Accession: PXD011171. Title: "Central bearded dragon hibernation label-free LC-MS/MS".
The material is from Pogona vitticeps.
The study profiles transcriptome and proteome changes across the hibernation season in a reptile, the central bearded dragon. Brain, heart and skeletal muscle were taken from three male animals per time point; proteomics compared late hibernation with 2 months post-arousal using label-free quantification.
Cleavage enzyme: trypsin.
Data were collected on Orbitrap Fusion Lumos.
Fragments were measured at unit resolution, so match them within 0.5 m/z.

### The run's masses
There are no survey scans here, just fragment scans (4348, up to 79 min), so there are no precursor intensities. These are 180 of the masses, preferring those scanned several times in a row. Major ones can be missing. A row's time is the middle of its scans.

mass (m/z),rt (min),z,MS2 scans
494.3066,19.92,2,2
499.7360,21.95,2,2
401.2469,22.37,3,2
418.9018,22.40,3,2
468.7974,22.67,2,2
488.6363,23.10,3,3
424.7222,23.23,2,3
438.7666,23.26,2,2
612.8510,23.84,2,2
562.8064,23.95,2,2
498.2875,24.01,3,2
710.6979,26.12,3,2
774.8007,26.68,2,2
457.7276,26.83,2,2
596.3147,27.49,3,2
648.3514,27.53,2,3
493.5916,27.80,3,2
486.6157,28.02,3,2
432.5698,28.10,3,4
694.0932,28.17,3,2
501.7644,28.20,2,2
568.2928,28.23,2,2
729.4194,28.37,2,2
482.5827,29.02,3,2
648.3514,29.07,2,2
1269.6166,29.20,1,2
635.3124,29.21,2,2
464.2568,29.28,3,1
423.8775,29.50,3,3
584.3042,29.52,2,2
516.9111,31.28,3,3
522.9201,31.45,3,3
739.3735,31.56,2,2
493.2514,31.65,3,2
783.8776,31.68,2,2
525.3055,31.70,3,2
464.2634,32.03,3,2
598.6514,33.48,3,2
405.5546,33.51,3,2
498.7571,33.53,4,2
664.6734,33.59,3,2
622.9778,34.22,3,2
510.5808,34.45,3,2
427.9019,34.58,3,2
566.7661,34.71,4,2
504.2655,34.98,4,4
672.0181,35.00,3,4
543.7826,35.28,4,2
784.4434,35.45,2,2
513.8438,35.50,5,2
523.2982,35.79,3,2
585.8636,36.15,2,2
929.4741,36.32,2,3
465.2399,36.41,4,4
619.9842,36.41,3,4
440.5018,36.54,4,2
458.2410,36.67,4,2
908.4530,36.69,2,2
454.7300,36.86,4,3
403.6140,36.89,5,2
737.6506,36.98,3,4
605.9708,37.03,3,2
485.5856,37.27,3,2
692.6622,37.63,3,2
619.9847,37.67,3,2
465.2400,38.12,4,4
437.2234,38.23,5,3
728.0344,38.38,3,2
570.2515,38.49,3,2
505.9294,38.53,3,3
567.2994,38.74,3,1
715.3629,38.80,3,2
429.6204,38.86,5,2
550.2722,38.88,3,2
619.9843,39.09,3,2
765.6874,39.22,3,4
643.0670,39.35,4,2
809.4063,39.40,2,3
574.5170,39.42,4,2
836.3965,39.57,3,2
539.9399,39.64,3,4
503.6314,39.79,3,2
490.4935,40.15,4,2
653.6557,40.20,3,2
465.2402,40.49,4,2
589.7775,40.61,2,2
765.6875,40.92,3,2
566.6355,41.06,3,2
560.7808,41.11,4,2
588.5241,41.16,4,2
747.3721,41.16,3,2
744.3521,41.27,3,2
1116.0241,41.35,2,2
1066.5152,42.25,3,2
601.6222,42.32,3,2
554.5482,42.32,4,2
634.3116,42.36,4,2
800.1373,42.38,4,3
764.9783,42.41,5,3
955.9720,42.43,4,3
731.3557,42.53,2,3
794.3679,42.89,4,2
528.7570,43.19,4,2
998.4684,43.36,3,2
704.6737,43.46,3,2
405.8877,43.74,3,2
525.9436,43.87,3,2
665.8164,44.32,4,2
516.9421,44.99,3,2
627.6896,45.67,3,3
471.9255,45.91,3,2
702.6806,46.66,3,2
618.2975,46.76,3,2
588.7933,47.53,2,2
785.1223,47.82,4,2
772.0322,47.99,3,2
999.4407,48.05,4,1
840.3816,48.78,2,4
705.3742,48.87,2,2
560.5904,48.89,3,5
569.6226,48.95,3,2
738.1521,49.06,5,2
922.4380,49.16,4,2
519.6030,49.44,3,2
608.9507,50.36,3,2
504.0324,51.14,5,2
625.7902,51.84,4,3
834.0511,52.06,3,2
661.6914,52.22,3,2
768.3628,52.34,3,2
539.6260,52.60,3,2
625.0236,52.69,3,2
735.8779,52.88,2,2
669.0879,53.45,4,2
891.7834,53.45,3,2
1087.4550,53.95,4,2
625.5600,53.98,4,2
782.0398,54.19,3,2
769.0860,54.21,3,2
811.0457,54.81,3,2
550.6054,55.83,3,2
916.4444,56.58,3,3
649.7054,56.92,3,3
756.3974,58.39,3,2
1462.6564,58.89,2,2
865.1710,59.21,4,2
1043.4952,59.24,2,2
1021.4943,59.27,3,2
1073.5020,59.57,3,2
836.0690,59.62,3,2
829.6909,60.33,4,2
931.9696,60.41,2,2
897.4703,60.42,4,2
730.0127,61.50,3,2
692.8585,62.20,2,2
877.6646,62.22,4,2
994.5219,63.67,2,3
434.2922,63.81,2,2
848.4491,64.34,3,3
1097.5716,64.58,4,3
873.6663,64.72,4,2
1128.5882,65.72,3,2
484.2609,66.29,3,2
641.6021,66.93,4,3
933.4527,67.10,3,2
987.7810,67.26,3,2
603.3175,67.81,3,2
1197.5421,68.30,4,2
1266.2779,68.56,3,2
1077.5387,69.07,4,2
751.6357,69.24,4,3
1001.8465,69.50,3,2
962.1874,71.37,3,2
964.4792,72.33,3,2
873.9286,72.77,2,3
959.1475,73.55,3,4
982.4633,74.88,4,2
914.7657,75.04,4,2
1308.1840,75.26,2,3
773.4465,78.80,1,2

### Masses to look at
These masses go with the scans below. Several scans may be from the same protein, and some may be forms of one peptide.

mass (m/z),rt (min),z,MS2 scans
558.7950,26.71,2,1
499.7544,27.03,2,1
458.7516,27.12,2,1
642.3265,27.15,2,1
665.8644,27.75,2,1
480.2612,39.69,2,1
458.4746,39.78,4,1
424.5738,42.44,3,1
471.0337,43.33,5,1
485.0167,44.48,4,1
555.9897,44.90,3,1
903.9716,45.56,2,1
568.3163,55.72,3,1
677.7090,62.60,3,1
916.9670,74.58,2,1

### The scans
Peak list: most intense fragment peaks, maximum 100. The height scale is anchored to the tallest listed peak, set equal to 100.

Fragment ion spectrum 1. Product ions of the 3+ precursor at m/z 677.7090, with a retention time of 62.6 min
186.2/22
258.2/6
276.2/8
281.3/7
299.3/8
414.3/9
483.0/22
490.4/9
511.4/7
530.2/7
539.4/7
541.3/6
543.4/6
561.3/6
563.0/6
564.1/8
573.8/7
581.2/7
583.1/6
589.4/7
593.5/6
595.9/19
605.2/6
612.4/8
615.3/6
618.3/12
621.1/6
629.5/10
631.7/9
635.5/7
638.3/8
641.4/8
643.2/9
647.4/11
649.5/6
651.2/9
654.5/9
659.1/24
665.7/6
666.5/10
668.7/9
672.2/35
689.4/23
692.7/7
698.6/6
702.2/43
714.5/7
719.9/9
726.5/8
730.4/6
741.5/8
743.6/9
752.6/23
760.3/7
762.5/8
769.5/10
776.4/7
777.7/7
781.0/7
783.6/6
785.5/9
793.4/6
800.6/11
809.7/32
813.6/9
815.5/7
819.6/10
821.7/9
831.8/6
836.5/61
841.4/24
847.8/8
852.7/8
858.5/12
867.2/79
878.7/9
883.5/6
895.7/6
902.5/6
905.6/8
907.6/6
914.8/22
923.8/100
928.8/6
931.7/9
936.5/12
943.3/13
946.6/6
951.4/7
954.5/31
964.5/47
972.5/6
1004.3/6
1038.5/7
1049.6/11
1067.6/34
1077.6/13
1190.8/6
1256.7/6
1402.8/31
Ion assignments: b2 at 186.2, y2-H2O at 258.2, y2 at 276.2, b3-H2O at 281.3, b3 at 299.3, b4 at 414.3, y8²⁺ at 483.0, y4 at 490.4, y9²⁺ at 539.4, y10²⁺ at 595.9, y5 at 618.3, y6 at 689.4, y12²⁺ at 702.2, b7 at 726.5, y13-H2O²⁺ at 743.6, y13²⁺ at 752.6, y14-H2O²⁺ at 800.6, y14²⁺ at 809.7, b15²⁺ at 821.7, y7 at 836.5, b8 at 841.4, y15²⁺ at 867.2, b16²⁺ at 878.7, y16²⁺ at 923.8, b17²⁺ at 943.3, y8-H2O at 946.6, b9 at 954.5, y8 at 964.5, b10-H2O at 1049.6, b10 at 1067.6, y9 at 1077.6, y10 at 1190.8, y12 at 1402.8
Candidate peptides:
1. GKLDNTPDLIKFAQTLEK	confident, 99%

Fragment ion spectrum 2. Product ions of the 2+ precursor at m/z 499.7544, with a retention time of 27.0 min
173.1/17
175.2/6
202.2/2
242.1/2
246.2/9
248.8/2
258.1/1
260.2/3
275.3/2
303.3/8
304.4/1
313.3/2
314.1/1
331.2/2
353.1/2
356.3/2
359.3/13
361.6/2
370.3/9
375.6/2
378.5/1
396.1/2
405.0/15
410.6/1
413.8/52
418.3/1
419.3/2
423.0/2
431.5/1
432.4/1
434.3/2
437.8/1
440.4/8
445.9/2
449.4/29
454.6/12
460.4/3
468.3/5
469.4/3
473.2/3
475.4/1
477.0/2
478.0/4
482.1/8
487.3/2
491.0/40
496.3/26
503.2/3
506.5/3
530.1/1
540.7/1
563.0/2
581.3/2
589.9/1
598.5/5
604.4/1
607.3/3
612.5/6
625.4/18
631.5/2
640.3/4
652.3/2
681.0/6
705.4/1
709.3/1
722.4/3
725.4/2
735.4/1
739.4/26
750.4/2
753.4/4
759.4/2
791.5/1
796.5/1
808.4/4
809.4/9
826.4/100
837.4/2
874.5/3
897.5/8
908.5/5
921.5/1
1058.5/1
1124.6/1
Ion assignments: b2 at 173.1, y1 at 175.2, y2 at 246.2, y4²⁺ at 248.8, b3 at 260.2, y5²⁺ at 313.3, b4-H2O at 356.3, y3 at 359.3, y6²⁺ at 370.3, y7-H2O²⁺ at 405.0, y7²⁺ at 413.8, y8-H2O²⁺ at 440.4, y8²⁺ at 449.4, precursor-H2O²⁺ at 491.0, y4 at 496.3, b5 at 503.2, y5-H2O at 607.3, y5 at 625.4, b6 at 640.3, y6-NH3 at 722.4, y6 at 739.4, b7 at 753.4, y7-H2O at 808.4, y7-NH3 at 809.4, y7 at 826.4, y8 at 897.5
Candidate peptides:
1. TASNEHLAR	confident, 99%

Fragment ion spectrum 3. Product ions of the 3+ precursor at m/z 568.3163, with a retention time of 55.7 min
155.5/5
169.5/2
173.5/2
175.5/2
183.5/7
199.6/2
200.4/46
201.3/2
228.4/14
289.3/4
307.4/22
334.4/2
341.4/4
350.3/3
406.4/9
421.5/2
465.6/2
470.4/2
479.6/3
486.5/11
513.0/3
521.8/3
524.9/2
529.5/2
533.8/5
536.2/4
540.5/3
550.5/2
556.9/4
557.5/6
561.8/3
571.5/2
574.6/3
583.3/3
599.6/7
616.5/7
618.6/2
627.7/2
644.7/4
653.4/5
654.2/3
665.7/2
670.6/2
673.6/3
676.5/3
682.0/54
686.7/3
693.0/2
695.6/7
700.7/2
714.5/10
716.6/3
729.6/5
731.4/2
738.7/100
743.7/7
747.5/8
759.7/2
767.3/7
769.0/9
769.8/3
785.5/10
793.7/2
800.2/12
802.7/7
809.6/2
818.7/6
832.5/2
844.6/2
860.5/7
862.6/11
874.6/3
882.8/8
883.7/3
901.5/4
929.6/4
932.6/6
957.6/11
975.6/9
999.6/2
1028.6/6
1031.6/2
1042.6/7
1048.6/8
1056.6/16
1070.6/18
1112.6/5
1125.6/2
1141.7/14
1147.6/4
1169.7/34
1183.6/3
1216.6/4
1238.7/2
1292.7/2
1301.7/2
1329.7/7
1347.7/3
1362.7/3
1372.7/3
Ion assignments: a2 at 200.4, b2 at 228.4, y2 at 307.4, b3 at 341.4, y3 at 406.4, y9²⁺ at 574.6, y5 at 616.5, y12²⁺ at 682.0, y13²⁺ at 738.7, b8 at 802.7, y7 at 901.5, y8 at 1048.6
Candidate peptides:
1. NILGGTVFREPIVC[Carbamidomethyl]K	confident, 99%

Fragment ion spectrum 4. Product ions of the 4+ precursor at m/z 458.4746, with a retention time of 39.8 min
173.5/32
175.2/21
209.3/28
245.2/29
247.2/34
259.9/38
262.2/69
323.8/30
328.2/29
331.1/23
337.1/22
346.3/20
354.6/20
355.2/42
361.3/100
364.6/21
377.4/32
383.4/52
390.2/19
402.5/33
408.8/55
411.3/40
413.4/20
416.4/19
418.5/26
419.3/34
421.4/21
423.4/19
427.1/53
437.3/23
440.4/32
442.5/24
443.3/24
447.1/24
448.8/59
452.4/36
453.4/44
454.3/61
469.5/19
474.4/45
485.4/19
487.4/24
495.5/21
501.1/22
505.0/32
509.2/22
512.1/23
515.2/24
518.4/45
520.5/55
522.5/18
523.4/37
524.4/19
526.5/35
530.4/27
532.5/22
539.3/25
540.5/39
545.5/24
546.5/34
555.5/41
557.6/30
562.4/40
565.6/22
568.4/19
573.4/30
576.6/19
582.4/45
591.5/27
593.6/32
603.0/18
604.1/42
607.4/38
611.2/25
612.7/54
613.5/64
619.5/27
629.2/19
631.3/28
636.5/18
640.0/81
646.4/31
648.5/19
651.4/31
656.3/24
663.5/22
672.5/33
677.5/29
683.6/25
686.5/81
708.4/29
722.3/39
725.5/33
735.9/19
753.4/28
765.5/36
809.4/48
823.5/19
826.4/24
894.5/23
Ion assignments: y2-NH3 at 245.2, b5²⁺ at 259.9, y2 at 262.2, b6²⁺ at 323.8, b3-H2O at 328.2, b3 at 346.3, y3 at 361.3, y4-NH3 at 443.3, precursor-H2O⁴⁺ at 454.3, b8²⁺ at 469.5, b9²⁺ at 505.0, y9²⁺ at 512.1, b5 at 518.4, b10²⁺ at 555.5, y10²⁺ at 593.6, y5 at 607.4, b6 at 646.4, b12²⁺ at 686.5, y6 at 722.3, b13²⁺ at 735.9, b7 at 809.4, y7 at 823.5, y8 at 894.5
Candidate peptides:
1. HAHGDQYKATDFVVDK	confident, 99%

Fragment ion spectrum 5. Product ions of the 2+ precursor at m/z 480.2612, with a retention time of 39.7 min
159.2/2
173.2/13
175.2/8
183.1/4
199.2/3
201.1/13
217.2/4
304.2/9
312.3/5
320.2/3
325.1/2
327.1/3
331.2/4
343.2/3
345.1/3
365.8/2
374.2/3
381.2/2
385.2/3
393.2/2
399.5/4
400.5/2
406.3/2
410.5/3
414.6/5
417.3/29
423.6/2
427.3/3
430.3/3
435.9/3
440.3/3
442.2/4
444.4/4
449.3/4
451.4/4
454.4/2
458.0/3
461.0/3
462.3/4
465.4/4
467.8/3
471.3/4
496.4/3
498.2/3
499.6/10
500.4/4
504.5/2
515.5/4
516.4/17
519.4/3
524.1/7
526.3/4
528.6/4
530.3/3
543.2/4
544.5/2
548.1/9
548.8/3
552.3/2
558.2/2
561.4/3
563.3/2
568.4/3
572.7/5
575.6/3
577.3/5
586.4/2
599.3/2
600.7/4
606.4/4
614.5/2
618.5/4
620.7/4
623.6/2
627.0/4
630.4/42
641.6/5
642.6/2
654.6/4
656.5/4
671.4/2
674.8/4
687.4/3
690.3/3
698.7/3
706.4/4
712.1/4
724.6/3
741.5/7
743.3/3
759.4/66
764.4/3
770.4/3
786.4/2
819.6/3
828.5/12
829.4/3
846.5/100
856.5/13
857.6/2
Ion assignments: a2 at 173.2, y1 at 175.2, b2-H2O at 183.1, b2 at 201.1, y2 at 304.2, b3-H2O at 312.3, y3 at 417.3, y4 at 516.4, b5 at 543.2, y5 at 630.4, b6 at 656.5, y6 at 759.4, y7-H2O at 828.5, y7 at 846.5
Candidate peptides:
1. LSENVIER	confident, 99%

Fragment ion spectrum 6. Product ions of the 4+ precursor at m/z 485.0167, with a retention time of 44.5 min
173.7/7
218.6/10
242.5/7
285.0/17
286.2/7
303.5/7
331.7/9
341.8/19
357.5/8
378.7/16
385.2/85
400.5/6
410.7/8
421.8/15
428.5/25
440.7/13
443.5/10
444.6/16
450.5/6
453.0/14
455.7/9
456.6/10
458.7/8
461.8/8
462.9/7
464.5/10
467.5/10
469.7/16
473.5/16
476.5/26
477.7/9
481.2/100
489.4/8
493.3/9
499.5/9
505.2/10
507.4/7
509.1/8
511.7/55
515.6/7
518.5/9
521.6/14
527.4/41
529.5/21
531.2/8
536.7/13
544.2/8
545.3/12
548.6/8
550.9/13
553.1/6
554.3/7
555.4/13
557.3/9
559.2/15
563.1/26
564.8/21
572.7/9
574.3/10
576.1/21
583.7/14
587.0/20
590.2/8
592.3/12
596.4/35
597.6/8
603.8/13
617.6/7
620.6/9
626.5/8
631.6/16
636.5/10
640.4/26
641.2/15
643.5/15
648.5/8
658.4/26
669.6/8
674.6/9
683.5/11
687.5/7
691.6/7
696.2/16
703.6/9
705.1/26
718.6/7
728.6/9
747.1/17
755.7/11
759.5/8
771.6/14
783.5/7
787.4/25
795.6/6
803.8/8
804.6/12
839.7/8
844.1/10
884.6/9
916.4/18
Ion assignments: b4 at 428.5, y4 at 444.6, b8²⁺ at 458.7, y9²⁺ at 511.7, b9²⁺ at 527.4, b5 at 529.5, y5 at 572.7, y10²⁺ at 576.1, y6-NH3 at 626.5, b6-H2O or y11²⁺ at 640.4, y6 at 643.5, b6 at 658.4, b12²⁺ at 683.5, y12²⁺ at 705.1, y13²⁺ at 755.7, y7 at 771.6, b7 at 787.4, y8 at 884.6, b8 at 916.4
Candidate peptides:
1. ERAATEEEHLKAQLLAK	confident, 99%

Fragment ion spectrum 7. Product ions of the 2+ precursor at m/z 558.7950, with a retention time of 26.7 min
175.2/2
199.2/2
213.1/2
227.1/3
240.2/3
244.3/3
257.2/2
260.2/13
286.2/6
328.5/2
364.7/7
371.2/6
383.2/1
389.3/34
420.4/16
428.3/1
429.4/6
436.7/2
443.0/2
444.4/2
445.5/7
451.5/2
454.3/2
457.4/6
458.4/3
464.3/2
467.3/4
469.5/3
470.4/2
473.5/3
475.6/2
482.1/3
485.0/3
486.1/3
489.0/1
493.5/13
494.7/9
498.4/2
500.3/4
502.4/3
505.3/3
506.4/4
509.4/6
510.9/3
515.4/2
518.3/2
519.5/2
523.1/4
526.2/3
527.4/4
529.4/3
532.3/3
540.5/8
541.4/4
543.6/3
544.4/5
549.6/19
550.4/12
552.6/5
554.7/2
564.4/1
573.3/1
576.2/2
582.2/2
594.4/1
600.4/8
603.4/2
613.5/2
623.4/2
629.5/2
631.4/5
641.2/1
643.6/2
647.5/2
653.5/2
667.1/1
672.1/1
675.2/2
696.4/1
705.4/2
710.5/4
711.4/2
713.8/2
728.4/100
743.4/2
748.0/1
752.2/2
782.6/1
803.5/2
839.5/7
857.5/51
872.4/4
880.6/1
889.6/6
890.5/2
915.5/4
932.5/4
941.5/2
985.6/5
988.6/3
Ion assignments: b2 at 260.2, y2-NH3 at 286.2, b3-H2O at 371.2, b3 at 389.3, y8-H2O²⁺ at 420.4, y4 at 457.4, y9²⁺ at 493.5, y5-NH3 at 527.4, y5 at 544.4, precursor-H2O²⁺ at 549.6, y6 at 631.4, y7-H2O at 710.5, y7 at 728.4, y8-H2O at 839.5, y8 at 857.5, y9 at 985.6
Candidate peptides:
1. MKEPSSPGRK	confident, 99%

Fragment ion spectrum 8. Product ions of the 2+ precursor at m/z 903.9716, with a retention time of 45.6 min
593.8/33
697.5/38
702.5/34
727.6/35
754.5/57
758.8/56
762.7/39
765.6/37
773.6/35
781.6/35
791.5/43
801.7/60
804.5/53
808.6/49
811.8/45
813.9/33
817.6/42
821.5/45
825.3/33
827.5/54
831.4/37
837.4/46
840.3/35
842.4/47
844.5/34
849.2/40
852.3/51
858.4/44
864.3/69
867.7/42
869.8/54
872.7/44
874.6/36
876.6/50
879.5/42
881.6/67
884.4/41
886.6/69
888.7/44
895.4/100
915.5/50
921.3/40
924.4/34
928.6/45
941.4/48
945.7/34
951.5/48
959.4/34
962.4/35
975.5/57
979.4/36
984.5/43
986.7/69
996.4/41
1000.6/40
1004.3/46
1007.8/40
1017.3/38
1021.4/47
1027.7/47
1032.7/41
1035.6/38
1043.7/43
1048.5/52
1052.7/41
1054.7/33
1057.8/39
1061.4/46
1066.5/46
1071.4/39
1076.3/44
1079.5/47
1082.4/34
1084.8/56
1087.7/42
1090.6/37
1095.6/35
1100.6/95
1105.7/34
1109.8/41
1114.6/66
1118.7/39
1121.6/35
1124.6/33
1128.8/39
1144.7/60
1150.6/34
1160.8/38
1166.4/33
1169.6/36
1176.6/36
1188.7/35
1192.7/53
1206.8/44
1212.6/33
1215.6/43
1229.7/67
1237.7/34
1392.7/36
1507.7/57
Ion assignments: y7 at 801.7, b7 at 821.5, precursor-H2O²⁺ at 895.4, y8 at 915.5, y9 at 986.7, y10 at 1100.6, y11 at 1229.7, y12 at 1392.7, y13 at 1507.7
Candidate peptides:
1. SLVDYENANKALDKAR	confident, 99%

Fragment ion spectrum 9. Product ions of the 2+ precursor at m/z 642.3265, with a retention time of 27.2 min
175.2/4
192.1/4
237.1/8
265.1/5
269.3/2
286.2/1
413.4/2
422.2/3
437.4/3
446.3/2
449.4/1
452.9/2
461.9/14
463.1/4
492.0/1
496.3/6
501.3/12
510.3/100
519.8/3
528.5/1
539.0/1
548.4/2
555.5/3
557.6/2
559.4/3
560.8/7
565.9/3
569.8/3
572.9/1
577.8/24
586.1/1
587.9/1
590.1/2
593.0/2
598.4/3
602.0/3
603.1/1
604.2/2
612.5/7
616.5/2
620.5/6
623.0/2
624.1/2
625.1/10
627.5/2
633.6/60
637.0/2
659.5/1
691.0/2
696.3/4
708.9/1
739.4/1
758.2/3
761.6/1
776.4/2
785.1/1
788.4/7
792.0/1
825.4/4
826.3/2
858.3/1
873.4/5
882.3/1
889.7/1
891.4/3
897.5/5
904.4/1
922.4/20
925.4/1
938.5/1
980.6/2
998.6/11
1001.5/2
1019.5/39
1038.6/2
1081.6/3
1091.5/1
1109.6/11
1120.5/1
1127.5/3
Against scan 2, this peptide measures about 285.14 Da heavier. Recurring here: scan 2's y1, y4 and y8. Shifted by that mass: scan 2's b5 to 788.4 (b7 here).
Ion assignments: y1 at 175.2, y4 at 496.3, y10²⁺ at 577.8, precursor-H2O²⁺ at 633.6, b7 at 788.4, y8 at 897.5, y9 at 998.6, a10 at 1081.6, b10 at 1109.6
Candidate peptides:
1. ERTASNEHLAR	confident, 99%

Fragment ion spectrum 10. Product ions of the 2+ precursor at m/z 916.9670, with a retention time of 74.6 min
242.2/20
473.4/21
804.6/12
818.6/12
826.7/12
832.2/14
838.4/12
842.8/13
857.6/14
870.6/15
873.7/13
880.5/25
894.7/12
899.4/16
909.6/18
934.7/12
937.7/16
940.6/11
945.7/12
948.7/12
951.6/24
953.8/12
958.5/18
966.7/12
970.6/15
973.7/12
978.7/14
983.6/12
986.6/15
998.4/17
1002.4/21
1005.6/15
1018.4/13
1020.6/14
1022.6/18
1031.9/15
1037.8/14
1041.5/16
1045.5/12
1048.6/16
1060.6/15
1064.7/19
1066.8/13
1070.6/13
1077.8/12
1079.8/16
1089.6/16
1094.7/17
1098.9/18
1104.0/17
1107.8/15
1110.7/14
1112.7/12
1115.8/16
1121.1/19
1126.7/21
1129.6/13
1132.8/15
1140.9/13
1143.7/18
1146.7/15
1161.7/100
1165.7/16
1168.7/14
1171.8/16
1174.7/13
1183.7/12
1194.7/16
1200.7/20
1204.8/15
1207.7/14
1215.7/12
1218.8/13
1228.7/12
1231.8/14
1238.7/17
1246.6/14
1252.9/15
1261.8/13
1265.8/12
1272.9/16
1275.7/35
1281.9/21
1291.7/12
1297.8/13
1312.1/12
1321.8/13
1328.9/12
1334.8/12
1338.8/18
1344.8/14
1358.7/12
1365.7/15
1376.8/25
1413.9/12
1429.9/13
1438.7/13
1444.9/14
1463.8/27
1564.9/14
Ion assignments: y7 at 880.5, y8 at 951.6, b11-H2O at 1022.6, y9 at 1064.7, y10-H2O at 1143.7, y10 at 1161.7, y11 at 1275.7, y12 at 1376.8, y13 at 1463.8, y14 at 1564.9
Candidate peptides:
1. GNPTSTNPIASIFAWTR	confident, 99%

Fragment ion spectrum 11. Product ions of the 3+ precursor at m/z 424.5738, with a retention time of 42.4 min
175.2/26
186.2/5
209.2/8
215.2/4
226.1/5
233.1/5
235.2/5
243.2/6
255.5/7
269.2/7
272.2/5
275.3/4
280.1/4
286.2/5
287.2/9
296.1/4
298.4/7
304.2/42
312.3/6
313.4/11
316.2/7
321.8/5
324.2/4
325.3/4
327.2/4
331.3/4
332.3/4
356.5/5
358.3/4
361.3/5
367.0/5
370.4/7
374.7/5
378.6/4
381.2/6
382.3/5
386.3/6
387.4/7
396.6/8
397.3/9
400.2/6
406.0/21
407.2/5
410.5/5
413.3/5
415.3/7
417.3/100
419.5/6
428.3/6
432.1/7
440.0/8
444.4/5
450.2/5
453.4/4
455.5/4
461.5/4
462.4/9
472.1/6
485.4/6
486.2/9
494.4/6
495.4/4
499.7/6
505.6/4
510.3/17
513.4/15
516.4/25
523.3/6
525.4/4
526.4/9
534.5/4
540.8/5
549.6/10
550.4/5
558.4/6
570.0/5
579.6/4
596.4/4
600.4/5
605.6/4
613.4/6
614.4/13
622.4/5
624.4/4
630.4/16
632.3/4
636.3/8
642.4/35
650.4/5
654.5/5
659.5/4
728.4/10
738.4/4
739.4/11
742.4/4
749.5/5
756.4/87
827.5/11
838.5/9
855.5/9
Against scan 5, this peptide measures about 312.19 Da heavier. Shared peaks include that scan's y1, y2, y3, y4 and y5. Shifted by that mass: scan 5's b2 to 513.4 (b5 here), b5 to 855.5 (b8 here).
Ion assignments: y1 at 175.2, y2-NH3 at 287.2, y2 at 304.2, b3 or b6-NH3²⁺ at 313.4, y3 at 417.3, b5 at 513.4, y4 at 516.4, b10²⁺ or y9-H2O²⁺ at 549.6, y5 at 630.4, b6 at 642.4, b7-NH3 at 739.4, b7 at 756.4, b8-NH3 at 838.5, b8 at 855.5
Candidate peptides:
1. GVRLSENVIER	confident, 99%

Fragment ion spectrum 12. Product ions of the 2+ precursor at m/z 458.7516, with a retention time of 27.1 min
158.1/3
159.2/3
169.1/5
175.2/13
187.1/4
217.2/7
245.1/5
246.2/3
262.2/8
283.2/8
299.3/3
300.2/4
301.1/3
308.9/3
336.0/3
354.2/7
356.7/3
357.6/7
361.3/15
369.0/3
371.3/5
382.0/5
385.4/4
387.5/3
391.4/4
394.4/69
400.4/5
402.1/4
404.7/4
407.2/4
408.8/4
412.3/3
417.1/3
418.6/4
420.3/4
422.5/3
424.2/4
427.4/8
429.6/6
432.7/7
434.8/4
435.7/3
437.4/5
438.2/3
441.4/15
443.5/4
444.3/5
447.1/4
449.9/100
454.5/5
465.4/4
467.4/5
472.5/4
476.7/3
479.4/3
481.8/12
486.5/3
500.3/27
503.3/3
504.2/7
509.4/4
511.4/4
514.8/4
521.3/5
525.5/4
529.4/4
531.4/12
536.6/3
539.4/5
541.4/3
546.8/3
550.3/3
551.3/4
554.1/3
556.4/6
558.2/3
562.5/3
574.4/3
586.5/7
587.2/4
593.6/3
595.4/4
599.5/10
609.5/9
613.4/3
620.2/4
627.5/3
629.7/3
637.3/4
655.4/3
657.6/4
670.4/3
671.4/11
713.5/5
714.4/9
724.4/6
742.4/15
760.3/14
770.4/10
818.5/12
Ion assignments: b2-H2O at 169.1, y1 at 175.2, b2 at 187.1, y2 at 262.2, b3-H2O at 283.2, y3 at 361.3, y7²⁺ at 394.4, precursor-H2O²⁺ at 449.9, y4-NH3 at 500.3, b5 at 556.4, y5-NH3 at 599.5, b6 at 655.4, a7 at 714.4, b7-H2O at 724.4, b7 at 742.4, y7-NH3 at 770.4
Candidate peptides:
1. EGNVRVSR	probable, 90%

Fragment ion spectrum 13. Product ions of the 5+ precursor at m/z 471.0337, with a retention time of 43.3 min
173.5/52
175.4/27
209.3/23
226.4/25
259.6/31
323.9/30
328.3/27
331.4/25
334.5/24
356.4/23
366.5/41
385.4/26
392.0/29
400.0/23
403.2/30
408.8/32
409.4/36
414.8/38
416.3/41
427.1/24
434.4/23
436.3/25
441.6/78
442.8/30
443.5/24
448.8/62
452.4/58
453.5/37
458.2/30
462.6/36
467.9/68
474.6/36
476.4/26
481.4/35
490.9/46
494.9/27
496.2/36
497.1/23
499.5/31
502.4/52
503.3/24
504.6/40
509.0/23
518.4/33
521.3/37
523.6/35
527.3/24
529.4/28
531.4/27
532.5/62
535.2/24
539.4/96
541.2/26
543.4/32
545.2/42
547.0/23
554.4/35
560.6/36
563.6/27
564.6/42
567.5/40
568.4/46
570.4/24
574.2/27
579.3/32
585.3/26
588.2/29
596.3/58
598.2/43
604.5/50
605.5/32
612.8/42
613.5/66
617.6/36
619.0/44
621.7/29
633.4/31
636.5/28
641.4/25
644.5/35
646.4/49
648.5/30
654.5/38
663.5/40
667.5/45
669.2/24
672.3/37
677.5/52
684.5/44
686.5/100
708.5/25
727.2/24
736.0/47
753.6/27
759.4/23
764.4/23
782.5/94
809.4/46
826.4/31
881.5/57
Relative to scan 4, the neutral mass is about 520.26 Da heavier. Recurring here: that scan's b5, b6, b6²⁺, b7 and b12²⁺. Moved by the same mass: scan 4's y2 to 782.5 (y7 here), y3 to 881.5 (y8 here).
Ion assignments: b6²⁺ at 323.9, y6²⁺ at 334.5, y7²⁺ at 392.0, b4 at 403.2, y4 at 452.4, b5 at 518.4, y5 at 539.4, y10²⁺ at 564.6, b6 at 646.4, y6 at 667.5, b12²⁺ at 686.5, b13²⁺ or b20³⁺ at 736.0, y7 at 782.5, b7 at 809.4, y8 at 881.5
Candidate peptides:
1. HAHGDQYKATDFVVDKSGTFK	confident, 99%

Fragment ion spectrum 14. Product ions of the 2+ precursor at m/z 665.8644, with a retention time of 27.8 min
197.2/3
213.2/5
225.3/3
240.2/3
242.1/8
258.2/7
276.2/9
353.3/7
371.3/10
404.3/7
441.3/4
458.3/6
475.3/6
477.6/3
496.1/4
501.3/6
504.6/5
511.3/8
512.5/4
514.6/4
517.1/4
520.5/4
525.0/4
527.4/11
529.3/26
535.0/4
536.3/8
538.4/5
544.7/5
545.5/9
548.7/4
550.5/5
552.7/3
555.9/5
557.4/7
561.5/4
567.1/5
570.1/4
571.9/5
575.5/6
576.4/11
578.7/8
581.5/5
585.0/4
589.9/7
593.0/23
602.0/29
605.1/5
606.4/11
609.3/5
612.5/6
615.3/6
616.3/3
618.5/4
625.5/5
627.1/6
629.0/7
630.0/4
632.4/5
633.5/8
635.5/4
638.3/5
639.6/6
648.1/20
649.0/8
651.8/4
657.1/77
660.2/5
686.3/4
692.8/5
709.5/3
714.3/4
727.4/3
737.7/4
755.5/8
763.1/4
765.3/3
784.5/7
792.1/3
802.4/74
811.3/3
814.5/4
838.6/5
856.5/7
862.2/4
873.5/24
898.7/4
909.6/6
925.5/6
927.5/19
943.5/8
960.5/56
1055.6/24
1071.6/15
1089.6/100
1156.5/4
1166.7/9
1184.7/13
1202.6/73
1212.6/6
Ion assignments: b2-NH3 at 225.3, b2 at 242.1, y2-H2O at 258.2, y2 at 276.2, b3 at 371.3, y3 at 404.3, b4-NH3 at 441.3, y4 at 475.3, a5 at 501.3, b5-H2O at 511.3, b5 at 529.3, y10²⁺ at 545.5, y5 at 576.4, b11²⁺ or y11-H2O²⁺ at 593.0, y11²⁺ at 602.0, b6-NH3 at 609.3, precursor-H2O²⁺ at 657.1, b7 at 755.5, y7-H2O at 784.5, y7 at 802.4, y8 at 873.5, b9 at 927.5, y9-NH3 at 943.5, y9 at 960.5, b10 at 1055.6, y10-H2O at 1071.6, y10 at 1089.6, b11-H2O at 1166.7, b11 at 1184.7, y11 at 1202.6
Candidate peptides:
1. KLESAPETAKEK	confident, 99%

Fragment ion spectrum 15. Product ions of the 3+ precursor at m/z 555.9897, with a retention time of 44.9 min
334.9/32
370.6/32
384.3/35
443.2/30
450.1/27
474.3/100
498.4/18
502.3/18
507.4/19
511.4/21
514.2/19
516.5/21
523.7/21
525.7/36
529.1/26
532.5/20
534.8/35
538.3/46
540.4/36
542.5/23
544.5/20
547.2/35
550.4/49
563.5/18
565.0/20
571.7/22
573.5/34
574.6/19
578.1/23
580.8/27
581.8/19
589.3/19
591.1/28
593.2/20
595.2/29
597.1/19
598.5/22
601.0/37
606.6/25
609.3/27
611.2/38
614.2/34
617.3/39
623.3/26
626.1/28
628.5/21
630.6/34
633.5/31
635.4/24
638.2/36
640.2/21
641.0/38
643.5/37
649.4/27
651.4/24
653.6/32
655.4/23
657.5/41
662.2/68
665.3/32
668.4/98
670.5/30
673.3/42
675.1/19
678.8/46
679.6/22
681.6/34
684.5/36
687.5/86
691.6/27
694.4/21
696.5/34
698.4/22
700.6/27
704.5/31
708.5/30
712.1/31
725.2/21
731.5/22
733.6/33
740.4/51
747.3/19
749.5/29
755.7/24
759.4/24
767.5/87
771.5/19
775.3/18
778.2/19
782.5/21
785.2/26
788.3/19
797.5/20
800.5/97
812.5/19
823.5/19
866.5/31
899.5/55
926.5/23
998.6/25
Ion assignments: b7²⁺ at 334.9, b8²⁺ at 384.3, b5 at 443.2, y4 at 474.3, b6 at 540.4, precursor-H2O³⁺ at 550.4, y5 at 573.5, b12²⁺ at 597.1, b7-NH3 at 651.4, b7 at 668.4, y6 at 687.5, b8 at 767.5, y7-H2O at 782.5, y7 at 800.5, b9 at 866.5, y8 at 899.5, y9 at 998.6
Candidate peptides:
1. ATKAAPQVVLNVPETK	confident, 99%

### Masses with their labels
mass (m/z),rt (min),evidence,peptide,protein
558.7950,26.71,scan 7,MKEPSSPGRK,CHCHD3
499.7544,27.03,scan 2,TASNEHLAR,CHCHD3
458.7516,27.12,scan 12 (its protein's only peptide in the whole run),EGNVRVSR,GNB4 (rests on one peptide)
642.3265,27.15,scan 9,ERTASNEHLAR,CHCHD3
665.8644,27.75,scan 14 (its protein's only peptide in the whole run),KLESAPETAKEK,DBT (rests on one peptide)
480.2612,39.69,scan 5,LSENVIER,CHCHD3
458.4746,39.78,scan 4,HAHGDQYKATDFVVDK,IDH2
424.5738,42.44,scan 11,GVRLSENVIER,CHCHD3
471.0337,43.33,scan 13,HAHGDQYKATDFVVDKSGTFK,IDH2
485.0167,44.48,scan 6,ERAATEEEHLKAQLLAK,CHCHD3
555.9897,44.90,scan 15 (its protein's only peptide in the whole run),ATKAAPQVVLNVPETK,PMPCB (rests on one peptide)
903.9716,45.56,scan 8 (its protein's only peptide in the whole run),SLVDYENANKALDKAR,SNX6 (rests on one peptide)
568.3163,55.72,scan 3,NILGGTVFREPIVC[Carbamidomethyl]K,IDH2
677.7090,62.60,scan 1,GKLDNTPDLIKFAQTLEK,IDH2
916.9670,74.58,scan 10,GNPTSTNPIASIFAWTR,IDH2

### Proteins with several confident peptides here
- Scans 1, 3, 4, 10 and 13: 5 peptides of Isocitrate dehydrogenase [NADP] (IDH2, A0ABM5EYM7). These scans cover residues 139-153, 171-191, 359-375 and 381-398 of its 450 residues.
- Scans 2, 5, 6, 7, 9 and 11: 6 peptides of MICOS complex subunit MIC19 isoform X1 (CHCHD3, A0A6J0UCK6). These scans cover residues 65-85, 150-160 and 165-181 of its 283 residues.